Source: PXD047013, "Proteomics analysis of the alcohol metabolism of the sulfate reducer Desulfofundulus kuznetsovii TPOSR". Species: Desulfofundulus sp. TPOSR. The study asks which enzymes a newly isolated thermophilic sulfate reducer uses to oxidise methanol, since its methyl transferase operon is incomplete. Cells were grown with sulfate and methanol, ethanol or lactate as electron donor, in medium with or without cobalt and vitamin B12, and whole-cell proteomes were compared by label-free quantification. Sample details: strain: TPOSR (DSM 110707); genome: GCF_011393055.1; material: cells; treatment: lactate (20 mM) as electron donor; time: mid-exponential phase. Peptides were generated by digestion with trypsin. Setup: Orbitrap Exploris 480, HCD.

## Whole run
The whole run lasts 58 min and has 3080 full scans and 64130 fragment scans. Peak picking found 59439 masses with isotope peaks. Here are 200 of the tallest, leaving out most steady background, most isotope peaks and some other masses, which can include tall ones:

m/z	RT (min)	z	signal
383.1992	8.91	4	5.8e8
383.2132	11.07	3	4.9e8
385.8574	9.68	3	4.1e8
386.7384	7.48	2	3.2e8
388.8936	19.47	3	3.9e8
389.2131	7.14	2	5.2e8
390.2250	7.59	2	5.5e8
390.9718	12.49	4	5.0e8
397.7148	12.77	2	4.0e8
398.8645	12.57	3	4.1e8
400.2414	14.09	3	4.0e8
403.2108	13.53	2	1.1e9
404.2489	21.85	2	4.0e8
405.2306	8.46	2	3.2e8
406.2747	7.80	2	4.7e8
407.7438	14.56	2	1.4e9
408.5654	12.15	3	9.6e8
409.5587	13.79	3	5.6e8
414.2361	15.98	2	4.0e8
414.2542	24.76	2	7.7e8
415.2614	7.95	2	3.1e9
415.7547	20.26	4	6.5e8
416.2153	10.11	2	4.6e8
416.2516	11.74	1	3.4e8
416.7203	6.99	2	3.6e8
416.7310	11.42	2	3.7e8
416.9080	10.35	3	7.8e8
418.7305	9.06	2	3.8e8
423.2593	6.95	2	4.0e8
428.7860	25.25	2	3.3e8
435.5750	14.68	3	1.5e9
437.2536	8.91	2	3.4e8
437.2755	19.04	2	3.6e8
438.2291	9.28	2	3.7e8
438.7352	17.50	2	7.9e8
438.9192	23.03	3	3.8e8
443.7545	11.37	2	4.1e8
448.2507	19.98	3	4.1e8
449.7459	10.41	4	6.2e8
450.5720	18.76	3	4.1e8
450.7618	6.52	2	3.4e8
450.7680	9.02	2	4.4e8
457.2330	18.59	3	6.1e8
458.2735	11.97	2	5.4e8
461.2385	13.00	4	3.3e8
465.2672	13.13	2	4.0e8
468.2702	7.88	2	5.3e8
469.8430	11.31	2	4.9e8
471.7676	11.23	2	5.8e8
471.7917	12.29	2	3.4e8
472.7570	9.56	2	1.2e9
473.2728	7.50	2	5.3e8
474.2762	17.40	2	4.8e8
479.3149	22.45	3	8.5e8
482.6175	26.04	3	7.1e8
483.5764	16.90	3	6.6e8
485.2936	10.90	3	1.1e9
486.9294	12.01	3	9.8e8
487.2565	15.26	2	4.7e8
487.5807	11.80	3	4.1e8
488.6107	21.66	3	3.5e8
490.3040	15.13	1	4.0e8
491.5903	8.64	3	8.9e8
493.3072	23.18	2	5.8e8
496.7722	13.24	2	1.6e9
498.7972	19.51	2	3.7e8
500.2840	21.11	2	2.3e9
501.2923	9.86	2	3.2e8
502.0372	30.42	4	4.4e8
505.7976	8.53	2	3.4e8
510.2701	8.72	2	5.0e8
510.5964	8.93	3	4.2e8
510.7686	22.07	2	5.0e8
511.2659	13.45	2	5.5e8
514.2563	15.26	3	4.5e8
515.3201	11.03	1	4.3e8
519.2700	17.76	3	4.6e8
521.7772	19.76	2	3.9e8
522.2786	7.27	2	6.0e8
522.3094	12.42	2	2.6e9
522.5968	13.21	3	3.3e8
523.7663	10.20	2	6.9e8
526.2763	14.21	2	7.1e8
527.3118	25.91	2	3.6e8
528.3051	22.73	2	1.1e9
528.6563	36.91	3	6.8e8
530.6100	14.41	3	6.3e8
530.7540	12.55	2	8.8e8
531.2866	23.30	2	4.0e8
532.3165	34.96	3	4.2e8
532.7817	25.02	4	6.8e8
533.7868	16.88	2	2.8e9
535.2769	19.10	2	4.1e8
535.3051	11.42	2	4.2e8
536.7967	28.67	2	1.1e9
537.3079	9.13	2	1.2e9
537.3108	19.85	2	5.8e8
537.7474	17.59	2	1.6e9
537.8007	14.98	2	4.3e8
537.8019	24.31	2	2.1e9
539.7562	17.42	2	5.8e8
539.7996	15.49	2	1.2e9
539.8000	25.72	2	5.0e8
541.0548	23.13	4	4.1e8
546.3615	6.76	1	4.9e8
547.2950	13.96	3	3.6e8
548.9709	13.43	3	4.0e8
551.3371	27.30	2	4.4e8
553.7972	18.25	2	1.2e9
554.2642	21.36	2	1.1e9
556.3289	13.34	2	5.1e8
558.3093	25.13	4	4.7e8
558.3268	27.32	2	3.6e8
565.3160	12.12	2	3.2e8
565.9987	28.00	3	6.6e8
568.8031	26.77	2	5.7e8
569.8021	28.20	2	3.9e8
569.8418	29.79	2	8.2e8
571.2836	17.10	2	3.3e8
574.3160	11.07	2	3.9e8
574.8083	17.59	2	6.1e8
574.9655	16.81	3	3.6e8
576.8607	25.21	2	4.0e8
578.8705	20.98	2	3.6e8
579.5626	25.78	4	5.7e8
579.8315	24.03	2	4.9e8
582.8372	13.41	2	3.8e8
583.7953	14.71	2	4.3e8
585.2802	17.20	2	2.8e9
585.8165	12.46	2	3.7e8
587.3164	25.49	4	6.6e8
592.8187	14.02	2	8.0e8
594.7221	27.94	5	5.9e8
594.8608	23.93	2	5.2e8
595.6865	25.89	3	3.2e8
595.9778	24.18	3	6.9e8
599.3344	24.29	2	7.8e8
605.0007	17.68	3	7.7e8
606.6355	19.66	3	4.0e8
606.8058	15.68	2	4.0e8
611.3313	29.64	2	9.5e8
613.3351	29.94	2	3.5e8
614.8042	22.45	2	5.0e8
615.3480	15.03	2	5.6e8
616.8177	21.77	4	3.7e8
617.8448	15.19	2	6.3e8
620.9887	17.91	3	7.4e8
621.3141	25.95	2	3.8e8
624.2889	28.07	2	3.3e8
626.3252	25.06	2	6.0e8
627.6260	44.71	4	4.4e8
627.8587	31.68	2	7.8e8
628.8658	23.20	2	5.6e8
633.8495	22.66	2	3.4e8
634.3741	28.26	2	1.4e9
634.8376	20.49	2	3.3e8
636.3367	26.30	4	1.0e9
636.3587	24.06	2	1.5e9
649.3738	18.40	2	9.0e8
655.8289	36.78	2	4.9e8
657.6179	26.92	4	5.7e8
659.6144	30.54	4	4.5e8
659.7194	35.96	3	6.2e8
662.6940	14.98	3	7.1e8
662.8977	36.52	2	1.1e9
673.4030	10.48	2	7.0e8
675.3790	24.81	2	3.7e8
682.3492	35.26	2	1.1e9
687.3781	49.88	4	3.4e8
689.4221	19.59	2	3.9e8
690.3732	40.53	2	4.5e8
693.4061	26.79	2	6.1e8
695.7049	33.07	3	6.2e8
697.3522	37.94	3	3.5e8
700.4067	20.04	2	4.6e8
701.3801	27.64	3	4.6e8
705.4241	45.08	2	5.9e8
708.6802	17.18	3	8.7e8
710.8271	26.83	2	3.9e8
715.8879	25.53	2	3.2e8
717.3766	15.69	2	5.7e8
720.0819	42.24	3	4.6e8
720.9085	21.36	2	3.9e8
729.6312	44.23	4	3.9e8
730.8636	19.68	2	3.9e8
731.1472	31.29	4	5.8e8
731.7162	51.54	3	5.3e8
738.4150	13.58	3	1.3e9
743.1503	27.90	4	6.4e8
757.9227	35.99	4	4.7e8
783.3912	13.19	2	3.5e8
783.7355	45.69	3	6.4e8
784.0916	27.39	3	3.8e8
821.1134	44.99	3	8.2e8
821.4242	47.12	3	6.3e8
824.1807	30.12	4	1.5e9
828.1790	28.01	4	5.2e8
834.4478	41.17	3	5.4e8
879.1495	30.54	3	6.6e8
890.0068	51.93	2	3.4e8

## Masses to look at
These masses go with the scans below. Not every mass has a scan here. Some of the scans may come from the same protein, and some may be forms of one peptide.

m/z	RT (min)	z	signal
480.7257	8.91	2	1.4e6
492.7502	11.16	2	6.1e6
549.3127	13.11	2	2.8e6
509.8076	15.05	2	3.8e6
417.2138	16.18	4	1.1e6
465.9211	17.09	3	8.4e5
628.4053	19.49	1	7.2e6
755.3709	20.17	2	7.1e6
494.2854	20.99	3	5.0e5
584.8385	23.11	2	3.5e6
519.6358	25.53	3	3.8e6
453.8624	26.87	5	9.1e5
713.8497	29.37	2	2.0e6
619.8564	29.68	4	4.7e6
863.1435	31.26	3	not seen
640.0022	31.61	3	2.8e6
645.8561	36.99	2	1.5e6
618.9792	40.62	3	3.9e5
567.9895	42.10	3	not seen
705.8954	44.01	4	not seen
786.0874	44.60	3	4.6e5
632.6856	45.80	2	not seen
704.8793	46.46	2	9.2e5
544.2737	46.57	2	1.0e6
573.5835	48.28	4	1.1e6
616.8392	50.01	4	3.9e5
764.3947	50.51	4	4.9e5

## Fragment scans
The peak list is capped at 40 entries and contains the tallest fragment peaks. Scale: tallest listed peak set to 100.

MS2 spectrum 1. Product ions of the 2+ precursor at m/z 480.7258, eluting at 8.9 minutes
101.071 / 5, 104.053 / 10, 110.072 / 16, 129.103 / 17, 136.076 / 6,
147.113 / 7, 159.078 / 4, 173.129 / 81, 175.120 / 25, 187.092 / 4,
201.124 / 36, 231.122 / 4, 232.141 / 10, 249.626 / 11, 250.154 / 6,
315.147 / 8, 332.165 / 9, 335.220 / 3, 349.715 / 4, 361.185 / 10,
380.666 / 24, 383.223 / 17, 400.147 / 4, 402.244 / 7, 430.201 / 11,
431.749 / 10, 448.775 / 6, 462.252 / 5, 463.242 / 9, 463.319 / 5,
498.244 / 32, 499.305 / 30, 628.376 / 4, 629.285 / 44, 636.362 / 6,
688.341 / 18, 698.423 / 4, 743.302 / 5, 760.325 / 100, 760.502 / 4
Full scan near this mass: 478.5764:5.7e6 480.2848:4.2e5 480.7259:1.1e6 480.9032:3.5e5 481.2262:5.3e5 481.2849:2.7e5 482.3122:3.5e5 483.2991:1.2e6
Ion assignments: [(104.053, "Imm-M"), (110.072, "Imm-H"), (173.129, "a2"), (175.120, "y1"), (201.124, "b2"), (232.141, "y2"), (249.626, "y4^2"), (315.147, "y5^2"), (332.165, "b3"), (361.185, "y3"), (380.666, "y6^2"), (400.147, "int MMH"), (430.201, "y7^2"), (498.244, "y4"), (629.285, "y5"), (743.302, "y6-17"), (760.325, "y6")]
Proposed sequence: TVMMHEGR
Match probability: 99%
Source protein: Putative ABC transport system ATP-binding protein (SAMN02745219_02678, A0A1M6JRC8, Desulfofundulus thermosubterraneus)

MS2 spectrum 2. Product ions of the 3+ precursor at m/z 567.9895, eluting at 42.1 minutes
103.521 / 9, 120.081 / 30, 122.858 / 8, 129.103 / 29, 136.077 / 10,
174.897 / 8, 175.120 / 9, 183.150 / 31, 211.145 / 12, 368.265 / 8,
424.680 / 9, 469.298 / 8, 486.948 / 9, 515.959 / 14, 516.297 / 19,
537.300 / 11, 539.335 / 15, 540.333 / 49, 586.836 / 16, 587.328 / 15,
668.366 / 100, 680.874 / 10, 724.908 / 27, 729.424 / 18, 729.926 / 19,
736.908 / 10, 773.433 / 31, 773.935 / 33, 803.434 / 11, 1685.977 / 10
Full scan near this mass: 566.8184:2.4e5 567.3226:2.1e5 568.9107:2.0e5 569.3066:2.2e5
Ion assignments: [(129.103, "a2"), (136.077, "Imm-Y"), (175.120, "y1"), (515.959, "y12^3"), (516.297, "y12^3 iso1"), (537.300, "y8^2"), (586.836, "y9^2"), (668.366, "y10^2"), (724.908, "y11^2"), (773.433, "y12^2"), (773.935, "y12^2 iso1")]
Proposed sequence: GVPIYVQLMEQIRR
Match probability: 90%
Source protein: GntR family transcriptional regulator (SAMN02745219_03201, A0A1M6LNJ2, Desulfofundulus thermosubterraneus)

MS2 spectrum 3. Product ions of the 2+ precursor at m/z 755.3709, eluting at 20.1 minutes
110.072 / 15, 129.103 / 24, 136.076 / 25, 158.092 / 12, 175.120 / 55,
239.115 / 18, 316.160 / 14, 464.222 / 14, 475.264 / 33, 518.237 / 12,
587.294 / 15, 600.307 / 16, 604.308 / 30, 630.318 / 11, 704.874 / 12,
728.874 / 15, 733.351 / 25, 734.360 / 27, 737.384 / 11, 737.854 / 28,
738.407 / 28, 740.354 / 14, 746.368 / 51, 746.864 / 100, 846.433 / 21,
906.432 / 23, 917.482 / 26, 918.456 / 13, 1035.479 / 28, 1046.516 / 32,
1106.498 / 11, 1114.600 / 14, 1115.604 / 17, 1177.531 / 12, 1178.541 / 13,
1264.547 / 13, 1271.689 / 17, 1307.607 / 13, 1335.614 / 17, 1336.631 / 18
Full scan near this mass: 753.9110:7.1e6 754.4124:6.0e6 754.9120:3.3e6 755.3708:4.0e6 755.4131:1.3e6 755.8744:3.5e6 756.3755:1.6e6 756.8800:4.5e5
Ion assignments: [(136.076, "Imm-Y"), (158.092, "y1-17"), (175.120, "y1"), (316.160, "y3-17"), (464.222, "b4"), (475.264, "y5"), (518.237, "b9^2"), (604.308, "y6"), (630.318, "y12^2"), (733.351, "y7"), (746.368, "precursor-18^2"), (746.864, "precursor-17^2"), (846.433, "y8"), (906.432, "b8"), (917.482, "y9"), (1035.479, "b9"), (1046.516, "y10"), (1106.498, "b10"), (1177.531, "b11"), (1178.541, "b11 iso1"), (1335.614, "b13")]
Proposed sequence: YSGREALEEAASAR
Match probability: 99%
Source protein: Ribosome-binding ATPase YchF (ychF, A0A1M6IJ80, Desulfofundulus thermosubterraneus)

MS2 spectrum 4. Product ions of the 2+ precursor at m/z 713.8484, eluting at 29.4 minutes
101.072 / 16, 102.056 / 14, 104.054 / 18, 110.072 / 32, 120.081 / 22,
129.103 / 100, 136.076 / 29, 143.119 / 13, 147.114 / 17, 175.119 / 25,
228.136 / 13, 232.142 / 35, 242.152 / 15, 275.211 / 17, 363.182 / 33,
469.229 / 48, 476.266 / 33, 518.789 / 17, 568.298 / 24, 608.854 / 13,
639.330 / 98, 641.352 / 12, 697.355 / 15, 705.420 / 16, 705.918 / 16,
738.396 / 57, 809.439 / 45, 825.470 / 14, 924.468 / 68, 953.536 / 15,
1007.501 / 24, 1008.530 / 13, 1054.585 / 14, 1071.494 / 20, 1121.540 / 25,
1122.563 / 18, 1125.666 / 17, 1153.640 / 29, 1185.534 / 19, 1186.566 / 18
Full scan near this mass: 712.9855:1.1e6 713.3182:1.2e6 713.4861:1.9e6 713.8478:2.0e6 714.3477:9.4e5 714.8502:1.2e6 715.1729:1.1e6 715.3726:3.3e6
Ion assignments: [(101.072, "a2"), (104.054, "Imm-M"), (136.076, "Imm-Y"), (175.119, "y1"), (228.136, "int IN"), (232.142, "y2"), (242.152, "b3"), (363.182, "y3"), (476.266, "y4"), (639.330, "y5"), (738.396, "y6"), (809.439, "y7"), (924.468, "y8"), (1007.501, "y9-64"), (1071.494, "y9"), (1121.540, "y10-64"), (1185.534, "y10")]
Proposed sequence: AGINM[+15.9949]DAVYLMGR
Match probability: 99%
Source protein: UPF0210 protein SAMN02745219_00114 (SAMN02745219_00114, A0A1M6AEU4, Desulfofundulus thermosubterraneus)

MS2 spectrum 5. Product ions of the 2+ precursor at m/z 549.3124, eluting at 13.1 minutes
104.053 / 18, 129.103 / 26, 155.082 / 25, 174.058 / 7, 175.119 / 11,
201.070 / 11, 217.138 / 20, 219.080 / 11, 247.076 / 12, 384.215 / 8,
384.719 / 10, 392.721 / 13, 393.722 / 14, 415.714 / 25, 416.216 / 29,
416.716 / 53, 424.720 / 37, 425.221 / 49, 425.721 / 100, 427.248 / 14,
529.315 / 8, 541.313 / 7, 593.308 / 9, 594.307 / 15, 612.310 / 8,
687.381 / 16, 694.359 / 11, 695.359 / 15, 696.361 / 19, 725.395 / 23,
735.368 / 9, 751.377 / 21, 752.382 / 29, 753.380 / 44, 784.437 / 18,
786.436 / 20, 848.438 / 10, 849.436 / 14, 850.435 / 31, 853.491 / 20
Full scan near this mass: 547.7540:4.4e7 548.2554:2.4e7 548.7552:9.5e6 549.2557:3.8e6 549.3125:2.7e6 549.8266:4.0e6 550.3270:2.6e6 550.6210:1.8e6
Ion assignments: [(104.053, "Imm-M"), (129.103, "y1-18"), (217.138, "a2"), (427.248, "y7^2"), (594.307, "y5-18"), (612.310, "y5"), (725.395, "y6"), (853.491, "y7")]
Proposed sequence: MLKLDNVHK
Match probability: 90%
Source protein: Putative ABC transport system ATP-binding protein (SAMN02745219_02678, A0A1M6JRC8, Desulfofundulus thermosubterraneus)

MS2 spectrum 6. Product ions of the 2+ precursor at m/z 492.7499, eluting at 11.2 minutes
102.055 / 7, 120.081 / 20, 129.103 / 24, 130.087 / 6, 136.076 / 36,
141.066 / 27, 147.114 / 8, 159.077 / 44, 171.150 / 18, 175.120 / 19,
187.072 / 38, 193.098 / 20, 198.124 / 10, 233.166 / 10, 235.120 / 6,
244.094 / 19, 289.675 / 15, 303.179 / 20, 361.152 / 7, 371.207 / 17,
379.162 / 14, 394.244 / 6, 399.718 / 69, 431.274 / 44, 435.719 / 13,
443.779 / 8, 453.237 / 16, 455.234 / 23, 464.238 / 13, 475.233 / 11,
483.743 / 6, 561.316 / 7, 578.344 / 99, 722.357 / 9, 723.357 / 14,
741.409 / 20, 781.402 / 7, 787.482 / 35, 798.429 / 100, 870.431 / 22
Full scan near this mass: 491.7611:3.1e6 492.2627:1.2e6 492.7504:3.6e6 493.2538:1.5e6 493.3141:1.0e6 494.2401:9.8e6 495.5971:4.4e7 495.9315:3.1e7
Ion assignments: [(102.055, "Imm-E"), (120.081, "Imm-F"), (136.076, "Imm-Y"), (159.077, "a2"), (175.120, "y1"), (187.072, "b2"), (244.094, "b3"), (289.675, "y4^2"), (303.179, "y2"), (371.207, "y5^2"), (399.718, "y6^2"), (431.274, "y3"), (455.234, "y7-18^2"), (464.238, "y7^2"), (483.743, "precursor-18^2"), (561.316, "y4-17"), (578.344, "y4"), (741.409, "y5"), (781.402, "y6-17"), (798.429, "y6")]
Proposed sequence: GEGYFKQR
Match probability: 99%
Source protein: Nitrite/Sulfite reductase ferredoxin-like half domain-containing protein (SAMN02745219_00171, A0A1M6AK02, Desulfofundulus thermosubterraneus)

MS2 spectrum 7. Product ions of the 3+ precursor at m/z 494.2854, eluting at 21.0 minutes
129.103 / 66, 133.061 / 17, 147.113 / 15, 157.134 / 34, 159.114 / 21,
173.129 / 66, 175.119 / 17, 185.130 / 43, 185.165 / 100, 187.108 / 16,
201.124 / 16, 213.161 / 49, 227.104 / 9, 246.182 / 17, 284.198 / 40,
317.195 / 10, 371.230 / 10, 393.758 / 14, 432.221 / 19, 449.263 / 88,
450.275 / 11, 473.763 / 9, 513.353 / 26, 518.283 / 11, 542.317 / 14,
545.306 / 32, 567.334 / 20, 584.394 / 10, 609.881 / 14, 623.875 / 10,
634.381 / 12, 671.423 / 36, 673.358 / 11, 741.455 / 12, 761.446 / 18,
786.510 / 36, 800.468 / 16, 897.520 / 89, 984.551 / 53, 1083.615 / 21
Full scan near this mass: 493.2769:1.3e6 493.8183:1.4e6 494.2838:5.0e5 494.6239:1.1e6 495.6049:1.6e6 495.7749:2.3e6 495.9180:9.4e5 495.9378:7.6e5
Ion assignments: [(133.061, "y1"), (567.334, "b11^2"), (623.875, "b12^2")]
Proposed sequence: RGGRIPAPIQSLTN at M+1
Match probability: 55%
Source protein: UPF0210 protein SAMN02745219_00114 (SAMN02745219_00114, A0A1M6AEU4, Desulfofundulus thermosubterraneus), if the peptide is right

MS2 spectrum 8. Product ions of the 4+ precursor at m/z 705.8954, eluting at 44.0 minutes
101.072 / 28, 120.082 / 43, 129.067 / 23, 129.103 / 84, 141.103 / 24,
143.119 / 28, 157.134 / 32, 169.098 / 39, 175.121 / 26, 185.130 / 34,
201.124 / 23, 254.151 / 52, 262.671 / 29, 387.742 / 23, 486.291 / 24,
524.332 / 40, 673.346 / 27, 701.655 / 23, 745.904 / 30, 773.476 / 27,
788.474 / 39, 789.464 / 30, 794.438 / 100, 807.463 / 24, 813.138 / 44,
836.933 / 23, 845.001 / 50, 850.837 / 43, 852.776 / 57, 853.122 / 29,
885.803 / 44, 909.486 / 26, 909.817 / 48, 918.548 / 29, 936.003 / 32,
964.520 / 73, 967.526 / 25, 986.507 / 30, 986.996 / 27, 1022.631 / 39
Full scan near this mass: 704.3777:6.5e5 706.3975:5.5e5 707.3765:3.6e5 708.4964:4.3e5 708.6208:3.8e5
Ion assignments: [(101.072, "a2"), (120.082, "Imm-F"), (129.067, "b2"), (175.121, "y1"), (262.671, "y4^2"), (524.332, "y4"), (788.474, "y14^2"), (918.548, "y16^2"), (986.507, "b20^2")]
Proposed sequence: GASEGKGVGNQFLEGIRGVDLLVHVLR
Match probability: 90%
Source protein: Ribosome-binding ATPase YchF (ychF, A0A1M6IJ80, Desulfofundulus thermosubterraneus)

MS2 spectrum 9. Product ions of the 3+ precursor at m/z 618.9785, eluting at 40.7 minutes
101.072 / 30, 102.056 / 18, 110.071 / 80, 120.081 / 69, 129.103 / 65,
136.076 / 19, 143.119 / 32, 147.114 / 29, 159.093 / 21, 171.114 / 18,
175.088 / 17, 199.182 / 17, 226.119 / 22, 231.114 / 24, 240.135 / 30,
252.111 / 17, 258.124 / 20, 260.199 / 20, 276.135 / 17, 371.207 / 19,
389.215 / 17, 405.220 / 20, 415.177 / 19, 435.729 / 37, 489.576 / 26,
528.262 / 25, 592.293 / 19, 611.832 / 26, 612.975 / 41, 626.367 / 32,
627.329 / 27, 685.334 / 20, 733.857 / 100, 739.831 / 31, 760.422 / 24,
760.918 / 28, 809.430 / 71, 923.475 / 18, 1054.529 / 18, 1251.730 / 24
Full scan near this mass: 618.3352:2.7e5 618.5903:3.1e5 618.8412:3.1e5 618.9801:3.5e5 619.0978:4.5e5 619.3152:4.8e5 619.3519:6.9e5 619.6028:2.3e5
Ion assignments: no ion series assigned
Proposed sequence: not identified

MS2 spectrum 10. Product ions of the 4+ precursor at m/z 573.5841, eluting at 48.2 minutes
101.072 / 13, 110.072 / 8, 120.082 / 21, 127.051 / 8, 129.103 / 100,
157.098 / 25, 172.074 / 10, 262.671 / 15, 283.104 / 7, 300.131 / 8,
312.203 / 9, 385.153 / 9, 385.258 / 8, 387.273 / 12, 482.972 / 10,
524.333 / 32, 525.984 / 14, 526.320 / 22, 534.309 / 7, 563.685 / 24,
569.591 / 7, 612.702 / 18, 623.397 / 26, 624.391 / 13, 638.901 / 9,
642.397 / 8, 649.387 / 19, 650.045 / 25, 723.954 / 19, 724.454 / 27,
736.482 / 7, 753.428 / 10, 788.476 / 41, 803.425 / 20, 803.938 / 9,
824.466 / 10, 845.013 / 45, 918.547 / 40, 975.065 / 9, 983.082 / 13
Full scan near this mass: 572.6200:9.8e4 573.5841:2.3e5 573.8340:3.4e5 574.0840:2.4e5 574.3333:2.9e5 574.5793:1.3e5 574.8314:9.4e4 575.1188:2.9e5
Relative to scan 8, this peptide measures about 529.25 Da lighter. The peaks in common include that scan's y4, y4^2, y14^2 and y16^2.
Ion assignments: [(101.072, "Imm-Q"), (110.072, "Imm-H"), (120.082, "Imm-F"), (129.103, "a2"), (157.098, "b2"), (172.074, "int GN"), (262.671, "y4^2"), (300.131, "int GNQ"), (312.203, "y5^2"), (387.273, "y3"), (482.972, "y13^3"), (524.333, "y4"), (525.984, "y14^3"), (526.320, "y14^3 iso1"), (563.685, "y15^3"), (612.702, "y16^3"), (623.397, "y5"), (638.901, "y11^2"), (723.954, "y13^2"), (724.454, "y13^2 iso1"), (736.482, "y6"), (788.476, "y14^2"), (845.013, "y15^2"), (918.547, "y16^2")]
Proposed sequence: GVGNQFLEGIRGVDLLVHVLR
Match probability: 99%
Source protein: Ribosome-binding ATPase YchF (ychF, A0A1M6IJ80, Desulfofundulus thermosubterraneus)

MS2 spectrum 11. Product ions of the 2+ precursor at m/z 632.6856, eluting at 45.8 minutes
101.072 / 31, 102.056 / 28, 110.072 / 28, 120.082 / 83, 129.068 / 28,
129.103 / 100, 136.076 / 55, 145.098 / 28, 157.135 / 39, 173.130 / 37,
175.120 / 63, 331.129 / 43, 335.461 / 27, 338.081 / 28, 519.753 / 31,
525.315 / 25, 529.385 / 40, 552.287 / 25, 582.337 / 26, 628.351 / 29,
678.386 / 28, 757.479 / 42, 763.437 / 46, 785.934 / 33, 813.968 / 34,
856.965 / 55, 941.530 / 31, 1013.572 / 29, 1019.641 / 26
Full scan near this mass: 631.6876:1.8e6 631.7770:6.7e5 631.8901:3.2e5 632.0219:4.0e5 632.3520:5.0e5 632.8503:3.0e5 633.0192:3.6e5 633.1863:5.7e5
Ion assignments: no ion series assigned
Proposed sequence: unidentified

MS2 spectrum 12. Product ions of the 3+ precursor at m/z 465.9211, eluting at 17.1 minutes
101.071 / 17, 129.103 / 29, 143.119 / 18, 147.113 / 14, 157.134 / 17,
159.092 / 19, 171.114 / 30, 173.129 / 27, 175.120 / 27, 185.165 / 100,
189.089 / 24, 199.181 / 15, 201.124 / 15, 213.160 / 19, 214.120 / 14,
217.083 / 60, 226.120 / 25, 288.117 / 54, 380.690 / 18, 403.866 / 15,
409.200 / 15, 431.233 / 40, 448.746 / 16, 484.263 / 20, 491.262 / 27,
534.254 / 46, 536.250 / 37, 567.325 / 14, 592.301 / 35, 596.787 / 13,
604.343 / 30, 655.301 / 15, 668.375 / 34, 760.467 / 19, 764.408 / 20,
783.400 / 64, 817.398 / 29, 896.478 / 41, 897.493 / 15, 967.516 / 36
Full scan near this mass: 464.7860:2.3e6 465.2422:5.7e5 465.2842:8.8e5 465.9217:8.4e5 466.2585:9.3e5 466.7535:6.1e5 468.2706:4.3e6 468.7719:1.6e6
Ion assignments: [(129.103, "y1-18"), (147.113, "y1"), (185.165, "a2"), (213.160, "b2"), (288.117, "int SEA"), (448.746, "y7^2"), (484.263, "y8^2"), (567.325, "y4"), (592.301, "y10^2"), (668.375, "y5"), (783.400, "y6"), (896.478, "y7"), (967.516, "y8")]
Proposed sequence: VISEALDTTYRK
Match probability: 99%
Source protein: Diadenosine tetraphosphate (Ap4A) hydrolase (SAMN02745219_00190, A0A1M6ALH2, Desulfofundulus thermosubterraneus)

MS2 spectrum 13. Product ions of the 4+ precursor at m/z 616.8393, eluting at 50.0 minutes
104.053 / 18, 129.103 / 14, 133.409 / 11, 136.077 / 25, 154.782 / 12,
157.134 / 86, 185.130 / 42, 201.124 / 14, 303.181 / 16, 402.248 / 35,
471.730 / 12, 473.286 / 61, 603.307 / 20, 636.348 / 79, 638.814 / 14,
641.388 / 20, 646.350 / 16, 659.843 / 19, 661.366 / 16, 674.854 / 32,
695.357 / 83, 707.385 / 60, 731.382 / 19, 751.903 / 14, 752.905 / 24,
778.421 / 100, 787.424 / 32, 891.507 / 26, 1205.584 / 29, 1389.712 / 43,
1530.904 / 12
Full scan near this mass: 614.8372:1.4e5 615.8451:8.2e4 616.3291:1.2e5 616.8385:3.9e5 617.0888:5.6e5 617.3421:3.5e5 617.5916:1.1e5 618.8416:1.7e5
Ion assignments: [(136.077, "Imm-Y"), (157.134, "a2"), (185.130, "b2"), (303.181, "y3"), (402.248, "y4"), (473.286, "y5"), (636.348, "y6"), (695.357, "b13^2"), (707.385, "y7"), (751.903, "b14^2"), (778.421, "y8"), (787.424, "b15^2"), (891.507, "y9"), (1389.712, "b13")]
Proposed sequence: AILESNPHEVLEGLAIAAYAVGAR
Match probability: 90%
Source protein: NADH-quinone oxidoreductase subunit F (SAMN02745219_01617, A0A1M6G3T9, Desulfofundulus thermosubterraneus)

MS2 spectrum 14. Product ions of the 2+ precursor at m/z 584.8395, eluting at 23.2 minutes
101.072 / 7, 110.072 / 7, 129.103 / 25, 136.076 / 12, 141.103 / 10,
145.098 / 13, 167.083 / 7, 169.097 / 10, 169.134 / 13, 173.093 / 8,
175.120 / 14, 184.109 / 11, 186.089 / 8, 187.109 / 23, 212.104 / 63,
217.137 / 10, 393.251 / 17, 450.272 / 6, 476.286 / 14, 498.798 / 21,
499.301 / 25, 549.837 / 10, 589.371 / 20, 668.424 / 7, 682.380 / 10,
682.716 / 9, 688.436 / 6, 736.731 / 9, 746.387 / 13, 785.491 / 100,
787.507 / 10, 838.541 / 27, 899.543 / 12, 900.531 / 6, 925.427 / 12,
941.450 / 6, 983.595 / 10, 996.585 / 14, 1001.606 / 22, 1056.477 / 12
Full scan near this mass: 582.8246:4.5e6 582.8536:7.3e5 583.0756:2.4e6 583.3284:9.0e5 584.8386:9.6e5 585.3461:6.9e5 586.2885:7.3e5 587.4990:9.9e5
Ion assignments: [(145.098, "a2"), (173.093, "b2"), (175.120, "y1"), (393.251, "y7^2"), (450.272, "y8^2"), (476.286, "y4"), (498.798, "y9^2"), (499.301, "y9^2 iso1"), (589.371, "y5"), (688.436, "y6"), (785.491, "y7"), (899.543, "y8"), (996.585, "y9")]
Proposed sequence: TAPNPVLSTIR
Match probability: 98%
Source protein: NADH-quinone oxidoreductase subunit F (SAMN02745219_01617, A0A1M6G3T9, Desulfofundulus thermosubterraneus)

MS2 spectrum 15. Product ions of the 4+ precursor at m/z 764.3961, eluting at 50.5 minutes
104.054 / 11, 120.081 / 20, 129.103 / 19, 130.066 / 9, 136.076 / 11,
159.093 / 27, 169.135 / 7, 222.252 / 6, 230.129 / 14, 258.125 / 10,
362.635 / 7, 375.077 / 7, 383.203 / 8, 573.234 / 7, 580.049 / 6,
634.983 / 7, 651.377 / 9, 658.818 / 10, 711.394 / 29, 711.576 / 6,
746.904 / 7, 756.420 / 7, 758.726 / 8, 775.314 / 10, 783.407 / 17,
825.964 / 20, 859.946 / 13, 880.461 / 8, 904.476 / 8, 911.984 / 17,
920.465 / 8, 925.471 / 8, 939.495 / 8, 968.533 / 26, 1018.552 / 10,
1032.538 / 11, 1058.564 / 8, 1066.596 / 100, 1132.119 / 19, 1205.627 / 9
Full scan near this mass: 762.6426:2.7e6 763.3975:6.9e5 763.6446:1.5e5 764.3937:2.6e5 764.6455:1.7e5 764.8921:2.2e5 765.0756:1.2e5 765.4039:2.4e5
Ion assignments: [(104.054, "Imm-M"), (120.081, "Imm-F"), (129.103, "y1-18"), (136.076, "Imm-Y"), (159.093, "Imm-W"), (230.129, "a2"), (258.125, "b2"), (383.203, "y6-18^2"), (711.394, "y19^3"), (775.314, "b7-17"), (783.407, "y6"), (825.964, "y14^2"), (911.984, "y16^2"), (968.533, "y17^2"), (1066.596, "y19^2"), (1132.119, "y20^2"), (1205.627, "y21^2")]
Proposed sequence: WAGDTNFMPVLGDVRVISEALDTTYRK
Match probability: 90%
Source protein: Diadenosine tetraphosphate (Ap4A) hydrolase (SAMN02745219_00190, A0A1M6ALH2, Desulfofundulus thermosubterraneus)

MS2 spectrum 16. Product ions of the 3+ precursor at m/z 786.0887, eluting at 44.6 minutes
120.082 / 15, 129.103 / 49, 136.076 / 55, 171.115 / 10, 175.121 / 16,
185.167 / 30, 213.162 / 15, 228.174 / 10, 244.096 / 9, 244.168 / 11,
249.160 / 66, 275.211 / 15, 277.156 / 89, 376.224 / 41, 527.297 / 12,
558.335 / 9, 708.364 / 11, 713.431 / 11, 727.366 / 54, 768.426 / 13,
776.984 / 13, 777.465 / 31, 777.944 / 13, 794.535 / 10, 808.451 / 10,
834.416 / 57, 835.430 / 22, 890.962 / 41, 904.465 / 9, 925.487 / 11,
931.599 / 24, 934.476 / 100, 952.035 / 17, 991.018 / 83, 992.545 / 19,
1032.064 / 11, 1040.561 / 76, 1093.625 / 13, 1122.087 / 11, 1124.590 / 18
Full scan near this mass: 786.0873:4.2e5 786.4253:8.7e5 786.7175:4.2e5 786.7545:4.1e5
Ion assignments: [(136.076, "Imm-Y"), (175.121, "y1"), (185.167, "int VL-28"), (213.162, "int VL"), (249.160, "a2"), (277.156, "b2"), (376.224, "b3"), (558.335, "b5-18"), (727.366, "y12^2"), (834.416, "y14^2"), (890.962, "y15^2"), (934.476, "y16^2"), (991.018, "y17^2"), (1040.561, "y18^2"), (1122.087, "y19^2")]
Proposed sequence: LYVLSLVDTYGSN[+0.9840]MQQIVRR
Match probability: 35%
Next best: LYVLSLVDTYGSNMQ[+0.9840]QIVRR (25%); LYVLSLVDTYGSNMQQ[+0.9840]IVRR (25%)
Same sequence; the site is what is uncertain.
Source protein: TIGR00269 family protein (SAMN02745219_02461, A0A1M6IZD4, Desulfofundulus thermosubterraneus)

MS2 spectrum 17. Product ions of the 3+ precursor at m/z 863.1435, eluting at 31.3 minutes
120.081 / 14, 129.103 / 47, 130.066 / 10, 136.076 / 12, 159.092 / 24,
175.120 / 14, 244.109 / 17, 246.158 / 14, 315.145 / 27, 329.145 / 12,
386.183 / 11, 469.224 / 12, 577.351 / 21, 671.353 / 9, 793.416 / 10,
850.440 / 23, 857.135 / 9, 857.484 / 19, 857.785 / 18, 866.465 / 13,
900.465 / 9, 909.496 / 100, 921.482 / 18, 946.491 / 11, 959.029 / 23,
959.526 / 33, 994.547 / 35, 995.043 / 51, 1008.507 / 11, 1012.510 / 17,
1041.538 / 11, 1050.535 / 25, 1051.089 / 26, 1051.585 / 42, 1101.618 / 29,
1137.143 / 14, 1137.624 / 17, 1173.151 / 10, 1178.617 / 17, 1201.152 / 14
Ion assignments: [(120.081, "Imm-F"), (159.092, "Imm-W"), (175.120, "y1"), (244.109, "b2"), (315.145, "b3"), (386.183, "b4"), (469.224, "b5-18"), (577.351, "y5"), (671.353, "b7"), (793.416, "y7"), (850.440, "y8"), (857.135, "precursor-18^3"), (909.496, "y17^2"), (921.482, "y9"), (959.029, "y18^2"), (959.526, "y18^2 iso1"), (994.547, "y19^2"), (995.043, "y19^2 iso1"), (1050.535, "y10"), (1051.089, "y20^2"), (1051.585, "y20^2 iso1"), (1101.618, "y21^2"), (1137.143, "y22^2"), (1178.617, "y11"), (1201.152, "y24^2")]
Proposed sequence: WGAATLAVPVKDTVKEAGTDGFVVR
Match probability: 90%
Source protein: Bifunctional enzyme IspD/IspF (ispDF, A0A1M6G339, Desulfofundulus thermosubterraneus)

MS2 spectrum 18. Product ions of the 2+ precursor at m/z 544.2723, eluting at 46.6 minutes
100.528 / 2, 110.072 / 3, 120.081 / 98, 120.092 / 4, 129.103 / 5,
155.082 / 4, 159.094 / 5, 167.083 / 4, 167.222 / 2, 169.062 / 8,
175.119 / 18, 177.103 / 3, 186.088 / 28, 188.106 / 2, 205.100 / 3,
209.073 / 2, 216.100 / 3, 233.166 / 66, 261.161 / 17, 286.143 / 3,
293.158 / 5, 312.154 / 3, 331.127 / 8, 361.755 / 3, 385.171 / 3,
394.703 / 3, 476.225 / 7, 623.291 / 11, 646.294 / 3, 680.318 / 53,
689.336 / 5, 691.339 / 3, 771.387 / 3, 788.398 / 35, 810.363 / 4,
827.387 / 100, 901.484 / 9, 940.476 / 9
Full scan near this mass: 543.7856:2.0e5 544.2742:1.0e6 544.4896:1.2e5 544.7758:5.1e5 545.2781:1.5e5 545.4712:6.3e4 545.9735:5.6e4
Ion assignments: [(120.081, "Imm-F"), (159.094, "Imm-W"), (175.119, "y1"), (177.103, "int FG-28"), (205.100, "int FG"), (233.166, "a2"), (261.161, "b2"), (312.154, "y4^2"), (476.225, "y3"), (623.291, "y4"), (680.318, "y5"), (810.363, "y6-17"), (827.387, "y6"), (940.476, "y7")]
Proposed sequence: FLFGFWDR
Match probability: 99%
Source protein: TIGR00269 family protein (SAMN02745219_02461, A0A1M6IZD4, Desulfofundulus thermosubterraneus)

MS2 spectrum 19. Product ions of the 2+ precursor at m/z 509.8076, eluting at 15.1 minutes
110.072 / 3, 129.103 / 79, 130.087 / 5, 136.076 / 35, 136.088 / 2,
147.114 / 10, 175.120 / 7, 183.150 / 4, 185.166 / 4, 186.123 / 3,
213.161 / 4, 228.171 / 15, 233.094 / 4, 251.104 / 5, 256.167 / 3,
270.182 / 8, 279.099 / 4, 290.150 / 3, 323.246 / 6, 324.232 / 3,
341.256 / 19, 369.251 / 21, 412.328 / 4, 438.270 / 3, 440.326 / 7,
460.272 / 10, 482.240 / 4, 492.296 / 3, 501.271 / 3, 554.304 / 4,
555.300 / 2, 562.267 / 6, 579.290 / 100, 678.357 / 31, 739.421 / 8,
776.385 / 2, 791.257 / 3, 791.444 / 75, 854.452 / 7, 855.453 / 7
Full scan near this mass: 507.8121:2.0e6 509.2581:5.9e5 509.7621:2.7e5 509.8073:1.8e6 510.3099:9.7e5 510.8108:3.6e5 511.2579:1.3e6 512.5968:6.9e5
Ion assignments: [(136.076, "Imm-Y"), (175.120, "y1"), (185.166, "int LV-28"), (213.161, "int LV"), (228.171, "b2"), (233.094, "int SY-18"), (251.104, "int SY"), (290.150, "y5^2"), (323.246, "b3-18"), (324.232, "b3-17"), (341.256, "b3"), (412.328, "a4"), (440.326, "b4"), (460.272, "y8^2"), (482.240, "y4"), (562.267, "y5-17"), (579.290, "y5"), (678.357, "y6"), (791.444, "y7")]
Proposed sequence: VKLVPGSYR
Match probability: 99%
Source protein: Bifunctional enzyme IspD/IspF (ispDF, A0A1M6G339, Desulfofundulus thermosubterraneus)

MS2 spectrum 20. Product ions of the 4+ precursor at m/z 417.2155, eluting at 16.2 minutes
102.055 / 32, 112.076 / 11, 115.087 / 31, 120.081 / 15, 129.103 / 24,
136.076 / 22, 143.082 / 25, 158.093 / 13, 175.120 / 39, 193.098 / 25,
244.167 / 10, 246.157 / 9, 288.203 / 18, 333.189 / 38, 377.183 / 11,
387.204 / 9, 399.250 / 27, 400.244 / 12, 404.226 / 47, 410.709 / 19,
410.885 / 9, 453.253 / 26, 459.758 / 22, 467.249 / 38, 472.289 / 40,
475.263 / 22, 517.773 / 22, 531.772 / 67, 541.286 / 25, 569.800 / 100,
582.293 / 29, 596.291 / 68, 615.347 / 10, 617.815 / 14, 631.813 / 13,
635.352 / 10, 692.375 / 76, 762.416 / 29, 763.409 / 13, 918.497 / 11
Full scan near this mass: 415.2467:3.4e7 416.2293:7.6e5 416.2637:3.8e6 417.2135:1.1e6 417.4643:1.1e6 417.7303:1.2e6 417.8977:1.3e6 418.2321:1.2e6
Relative to scan 3, this peptide measures about 156.11 Da heavier. Shared peaks include that scan's y1 and y5. Shifted by that mass, divided by the ion's charge: scan 3's b9^2 to 596.291 (b10^2 here).
Ion assignments: [(102.055, "Imm-E"), (136.076, "Imm-Y"), (158.093, "y1-17"), (175.120, "y1"), (246.157, "y2"), (333.189, "y3"), (387.204, "y4-17"), (404.226, "y4"), (410.709, "b7^2"), (467.249, "b8^2"), (475.263, "y5"), (531.772, "b9^2"), (596.291, "b10^2"), (631.813, "b11^2")]
Proposed sequence: RYSGREALEEAASAR
Match probability: 99%
Source protein: Ribosome-binding ATPase YchF (ychF, A0A1M6IJ80, Desulfofundulus thermosubterraneus)

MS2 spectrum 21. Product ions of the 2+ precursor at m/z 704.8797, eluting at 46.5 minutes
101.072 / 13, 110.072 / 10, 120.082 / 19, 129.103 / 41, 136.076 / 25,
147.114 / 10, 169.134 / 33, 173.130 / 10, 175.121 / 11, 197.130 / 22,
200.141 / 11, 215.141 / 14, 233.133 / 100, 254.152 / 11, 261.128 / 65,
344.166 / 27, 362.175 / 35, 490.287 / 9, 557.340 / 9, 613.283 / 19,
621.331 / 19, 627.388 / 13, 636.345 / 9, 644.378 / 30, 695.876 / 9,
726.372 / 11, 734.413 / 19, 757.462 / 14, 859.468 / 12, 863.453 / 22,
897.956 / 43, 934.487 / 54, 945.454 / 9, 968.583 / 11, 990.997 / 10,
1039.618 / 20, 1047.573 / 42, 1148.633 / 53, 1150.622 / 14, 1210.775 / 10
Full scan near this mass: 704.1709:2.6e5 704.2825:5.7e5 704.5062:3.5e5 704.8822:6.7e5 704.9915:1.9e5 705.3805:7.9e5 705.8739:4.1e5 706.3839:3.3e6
Ion assignments: [(129.103, "y1-18"), (147.114, "y1"), (197.130, "b2-64"), (215.141, "int LT"), (233.133, "a2"), (261.128, "b2"), (344.166, "b3-18"), (362.175, "b3"), (490.287, "y4"), (621.331, "y5"), (695.876, "precursor-18^2"), (734.413, "y6"), (863.453, "y7"), (934.487, "y8"), (1047.573, "y9"), (1148.633, "y10")]
Proposed sequence: M[+15.9949]LTLAEIMETIK
Match probability: 99%
Source protein: UPF0210 protein SAMN02745219_00114 (SAMN02745219_00114, A0A1M6AEU4, Desulfofundulus thermosubterraneus)

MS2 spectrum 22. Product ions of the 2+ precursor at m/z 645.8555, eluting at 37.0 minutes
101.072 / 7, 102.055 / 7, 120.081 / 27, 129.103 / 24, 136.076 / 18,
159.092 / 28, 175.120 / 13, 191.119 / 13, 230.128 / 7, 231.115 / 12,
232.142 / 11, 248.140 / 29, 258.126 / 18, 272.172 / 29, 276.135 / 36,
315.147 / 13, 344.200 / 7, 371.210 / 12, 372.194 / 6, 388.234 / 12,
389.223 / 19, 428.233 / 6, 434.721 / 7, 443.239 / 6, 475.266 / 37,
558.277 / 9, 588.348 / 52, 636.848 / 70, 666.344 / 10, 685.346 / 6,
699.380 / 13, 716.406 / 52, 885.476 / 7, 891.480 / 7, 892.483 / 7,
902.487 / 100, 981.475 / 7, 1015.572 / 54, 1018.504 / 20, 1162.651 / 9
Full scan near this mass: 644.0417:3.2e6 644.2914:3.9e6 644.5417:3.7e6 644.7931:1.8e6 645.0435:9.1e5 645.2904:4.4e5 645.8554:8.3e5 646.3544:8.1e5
Ion assignments: [(101.072, "a1"), (120.081, "Imm-F"), (159.092, "Imm-W"), (175.120, "y1"), (232.142, "y2"), (248.140, "a2"), (258.126, "b2-18"), (276.135, "b2"), (315.147, "int WQ"), (371.210, "b3-18"), (372.194, "b3-17"), (388.234, "y4"), (389.223, "b3"), (428.233, "int IWQ"), (443.239, "y8-17^2"), (475.266, "y5"), (558.277, "b4-17"), (588.348, "y6"), (636.848, "precursor-18^2"), (685.346, "b5-18"), (699.380, "y7-17"), (716.406, "y7"), (885.476, "b7-18"), (902.487, "y8"), (1015.572, "y9"), (1162.651, "y10")]
Proposed sequence: QFIWQLSGVGR
Match probability: 99%
Source protein: Outer membrane protein assembly factor BamB, contains PQQ-like beta-propeller repeat (SAMN02745219_01514, A0A1M6FQJ2, Desulfofundulus thermosubterraneus)

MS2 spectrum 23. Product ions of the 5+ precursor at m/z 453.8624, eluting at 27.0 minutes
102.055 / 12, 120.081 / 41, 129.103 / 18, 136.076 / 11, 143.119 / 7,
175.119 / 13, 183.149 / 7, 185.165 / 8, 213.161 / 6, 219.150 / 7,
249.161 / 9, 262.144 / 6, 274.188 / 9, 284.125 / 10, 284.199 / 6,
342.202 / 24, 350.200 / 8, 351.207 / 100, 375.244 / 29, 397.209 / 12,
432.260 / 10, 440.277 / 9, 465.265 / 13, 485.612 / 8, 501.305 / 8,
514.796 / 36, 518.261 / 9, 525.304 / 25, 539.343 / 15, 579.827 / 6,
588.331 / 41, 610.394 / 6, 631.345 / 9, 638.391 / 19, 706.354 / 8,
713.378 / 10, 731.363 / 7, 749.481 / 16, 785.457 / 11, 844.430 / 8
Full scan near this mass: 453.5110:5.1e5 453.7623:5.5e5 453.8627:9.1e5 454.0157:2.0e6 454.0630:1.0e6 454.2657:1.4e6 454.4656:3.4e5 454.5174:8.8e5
Ion assignments: [(102.055, "Imm-E"), (136.076, "Imm-Y"), (175.119, "y1"), (185.165, "a2"), (213.161, "b2"), (284.199, "b3"), (375.244, "y6^2"), (440.277, "y3"), (485.612, "y12^3"), (539.343, "y4"), (749.481, "y6")]
Proposed sequence: LVAVGEEISREYGIPIVHKR
Match probability: 90%
Source protein: UPF0210 protein SAMN02745219_00114 (SAMN02745219_00114, A0A1M6AEU4, Desulfofundulus thermosubterraneus)

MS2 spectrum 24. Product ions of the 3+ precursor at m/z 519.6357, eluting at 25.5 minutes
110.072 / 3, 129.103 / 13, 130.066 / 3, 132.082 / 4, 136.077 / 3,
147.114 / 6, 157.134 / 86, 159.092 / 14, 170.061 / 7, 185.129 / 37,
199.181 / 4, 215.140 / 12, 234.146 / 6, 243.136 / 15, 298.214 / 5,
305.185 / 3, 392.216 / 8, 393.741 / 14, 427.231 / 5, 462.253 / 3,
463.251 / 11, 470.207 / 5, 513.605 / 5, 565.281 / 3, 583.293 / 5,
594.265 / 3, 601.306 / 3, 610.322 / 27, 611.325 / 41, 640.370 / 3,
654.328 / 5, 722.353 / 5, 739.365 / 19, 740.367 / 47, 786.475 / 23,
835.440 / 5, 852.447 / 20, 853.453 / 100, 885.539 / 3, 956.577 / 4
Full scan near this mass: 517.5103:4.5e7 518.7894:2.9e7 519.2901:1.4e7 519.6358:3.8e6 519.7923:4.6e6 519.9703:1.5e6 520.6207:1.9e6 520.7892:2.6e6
Ion assignments: [(129.103, "y1-18"), (147.114, "y1"), (159.092, "Imm-W"), (393.741, "y7^2"), (462.253, "y4"), (786.475, "y7"), (885.539, "y8"), (956.577, "y9")]
Proposed sequence: WGAATLAVPVKDTVK at M+1
Match probability: 90%
Source protein: Bifunctional enzyme IspD/IspF (ispDF, A0A1M6G339, Desulfofundulus thermosubterraneus)

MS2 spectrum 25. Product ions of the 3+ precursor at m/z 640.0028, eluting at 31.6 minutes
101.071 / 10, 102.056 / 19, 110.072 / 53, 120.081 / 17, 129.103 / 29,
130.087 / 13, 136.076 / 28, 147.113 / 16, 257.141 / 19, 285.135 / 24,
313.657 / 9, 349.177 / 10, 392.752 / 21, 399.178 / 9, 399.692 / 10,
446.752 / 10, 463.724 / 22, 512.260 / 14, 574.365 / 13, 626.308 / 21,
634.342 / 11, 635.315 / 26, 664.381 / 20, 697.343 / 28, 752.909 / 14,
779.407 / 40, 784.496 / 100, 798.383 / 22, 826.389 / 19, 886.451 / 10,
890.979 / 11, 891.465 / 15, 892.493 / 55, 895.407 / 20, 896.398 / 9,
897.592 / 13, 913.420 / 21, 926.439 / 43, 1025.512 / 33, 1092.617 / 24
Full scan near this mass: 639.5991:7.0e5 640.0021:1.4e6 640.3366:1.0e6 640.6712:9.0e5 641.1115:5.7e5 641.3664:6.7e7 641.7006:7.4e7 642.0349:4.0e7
Ion assignments: [(102.056, "Imm-E"), (110.072, "Imm-H"), (120.081, "Imm-F"), (129.103, "y1-18"), (130.087, "y1-17"), (147.113, "y1"), (257.141, "a2"), (285.135, "b2"), (313.657, "b5^2"), (349.177, "b6^2"), (399.178, "b3"), (446.752, "y7^2"), (512.260, "b4"), (626.308, "b5"), (664.381, "y5"), (697.343, "b6"), (779.407, "y6"), (826.389, "b7"), (886.451, "b15^2"), (890.979, "y15^2"), (892.493, "y7"), (895.407, "b8-18"), (896.398, "b8-17"), (913.420, "b8"), (1092.617, "y9")]
Proposed sequence: HFNLNAESILDDRFVK
Match probability: 99%
Source protein: Glutamate synthase (NADPH) GltB3 subunit (SAMN02745219_02640, A0A1M6JL54, Desulfofundulus thermosubterraneus)

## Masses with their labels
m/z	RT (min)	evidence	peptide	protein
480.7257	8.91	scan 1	TVMMHEGR	Putative ABC transport system ATP-binding protein (A0A1M6JRC8)
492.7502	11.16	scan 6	GEGYFKQR	Nitrite/Sulfite reductase ferredoxin-like half domain-containing protein (A0A1M6AK02)
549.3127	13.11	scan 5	MLKLDNVHK	Putative ABC transport system ATP-binding protein (A0A1M6JRC8)
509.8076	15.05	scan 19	VKLVPGSYR	ispDF
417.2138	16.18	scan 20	RYSGREALEEAASAR	ychF
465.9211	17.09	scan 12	VISEALDTTYRK	Diadenosine tetraphosphate (Ap4A) hydrolase (A0A1M6ALH2)
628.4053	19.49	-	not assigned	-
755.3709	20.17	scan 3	YSGREALEEAASAR	ychF
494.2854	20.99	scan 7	RGGRIPAPIQSLTN at M+1 (uncertain)	UPF0210 protein SAMN02745219_00114 (A0A1M6AEU4), if the peptide is right
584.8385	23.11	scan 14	TAPNPVLSTIR	NADH-quinone oxidoreductase subunit F (A0A1M6G3T9)
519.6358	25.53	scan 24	WGAATLAVPVKDTVK at M+1	ispDF
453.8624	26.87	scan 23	LVAVGEEISREYGIPIVHKR	UPF0210 protein SAMN02745219_00114 (A0A1M6AEU4)
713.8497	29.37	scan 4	AGINM[+15.9949]DAVYLMGR	UPF0210 protein SAMN02745219_00114 (A0A1M6AEU4)
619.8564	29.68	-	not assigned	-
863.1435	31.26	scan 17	WGAATLAVPVKDTVKEAGTDGFVVR	ispDF
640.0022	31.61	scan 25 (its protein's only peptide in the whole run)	HFNLNAESILDDRFVK	Glutamate synthase (NADPH) GltB3 subunit (A0A1M6JL54) (rests on one peptide)
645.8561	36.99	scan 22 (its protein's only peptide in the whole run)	QFIWQLSGVGR	Outer membrane protein assembly factor BamB, contains PQQ-like beta-propeller repeat (A0A1M6FQJ2) (rests on one peptide)
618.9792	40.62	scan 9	not assigned	-
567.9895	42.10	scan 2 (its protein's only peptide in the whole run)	GVPIYVQLMEQIRR	GntR family transcriptional regulator (A0A1M6LNJ2) (rests on one peptide)
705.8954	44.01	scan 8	GASEGKGVGNQFLEGIRGVDLLVHVLR	ychF
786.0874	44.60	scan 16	LYVLSLVDTYGSN[+0.9840]MQQIVRR (site uncertain)	TIGR00269 family protein (A0A1M6IZD4)
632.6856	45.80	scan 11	not assigned	-
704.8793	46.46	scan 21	M[+15.9949]LTLAEIMETIK	UPF0210 protein SAMN02745219_00114 (A0A1M6AEU4)
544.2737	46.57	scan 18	FLFGFWDR	TIGR00269 family protein (A0A1M6IZD4)
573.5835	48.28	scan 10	GVGNQFLEGIRGVDLLVHVLR	ychF
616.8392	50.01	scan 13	AILESNPHEVLEGLAIAAYAVGAR	NADH-quinone oxidoreductase subunit F (A0A1M6G3T9)
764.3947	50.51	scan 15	WAGDTNFMPVLGDVRVISEALDTTYRK	Diadenosine tetraphosphate (Ap4A) hydrolase (A0A1M6ALH2)

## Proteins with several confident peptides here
- Scans 1 and 5: 2 peptides of Putative ABC transport system ATP-binding protein (SAMN02745219_02678, A0A1M6JRC8, Desulfofundulus thermosubterraneus). These scans cover residues 1-9 and 219-226 of its 266 residues.
- Scans 3, 8, 10 and 20: 4 peptides of Ribosome-binding ATPase YchF (ychF, A0A1M6IJ80, Desulfofundulus thermosubterraneus). These scans cover residues 78-104 and 215-229 of its 363 residues.
- Scans 4, 21 and 23: 3 peptides of UPF0210 protein SAMN02745219_00114 (SAMN02745219_00114, A0A1M6AEU4, Desulfofundulus thermosubterraneus). These scans cover residues 1-12, 56-75 and 155-167 of its 452 residues. Scan 7 may belong here too.
- Scans 12 and 15: 2 peptides of Diadenosine tetraphosphate (Ap4A) hydrolase (SAMN02745219_00190, A0A1M6ALH2, Desulfofundulus thermosubterraneus). These scans cover residues 126-152 of its 162 residues.
- Scans 13 and 14: 2 peptides of NADH-quinone oxidoreductase subunit F (SAMN02745219_01617, A0A1M6G3T9, Desulfofundulus thermosubterraneus). These scans cover residues 230-253 and 529-539 of its 634 residues.
- Scans 16 and 18: 2 peptides of TIGR00269 family protein (SAMN02745219_02461, A0A1M6IZD4, Desulfofundulus thermosubterraneus). These scans cover residues 106-125 and 253-260 of its 309 residues.
- Scans 17, 19 and 24: 3 peptides of Bifunctional enzyme IspD/IspF (ispDF, A0A1M6G339, Desulfofundulus thermosubterraneus). These scans cover residues 128-152 and 201-209 of its 395 residues.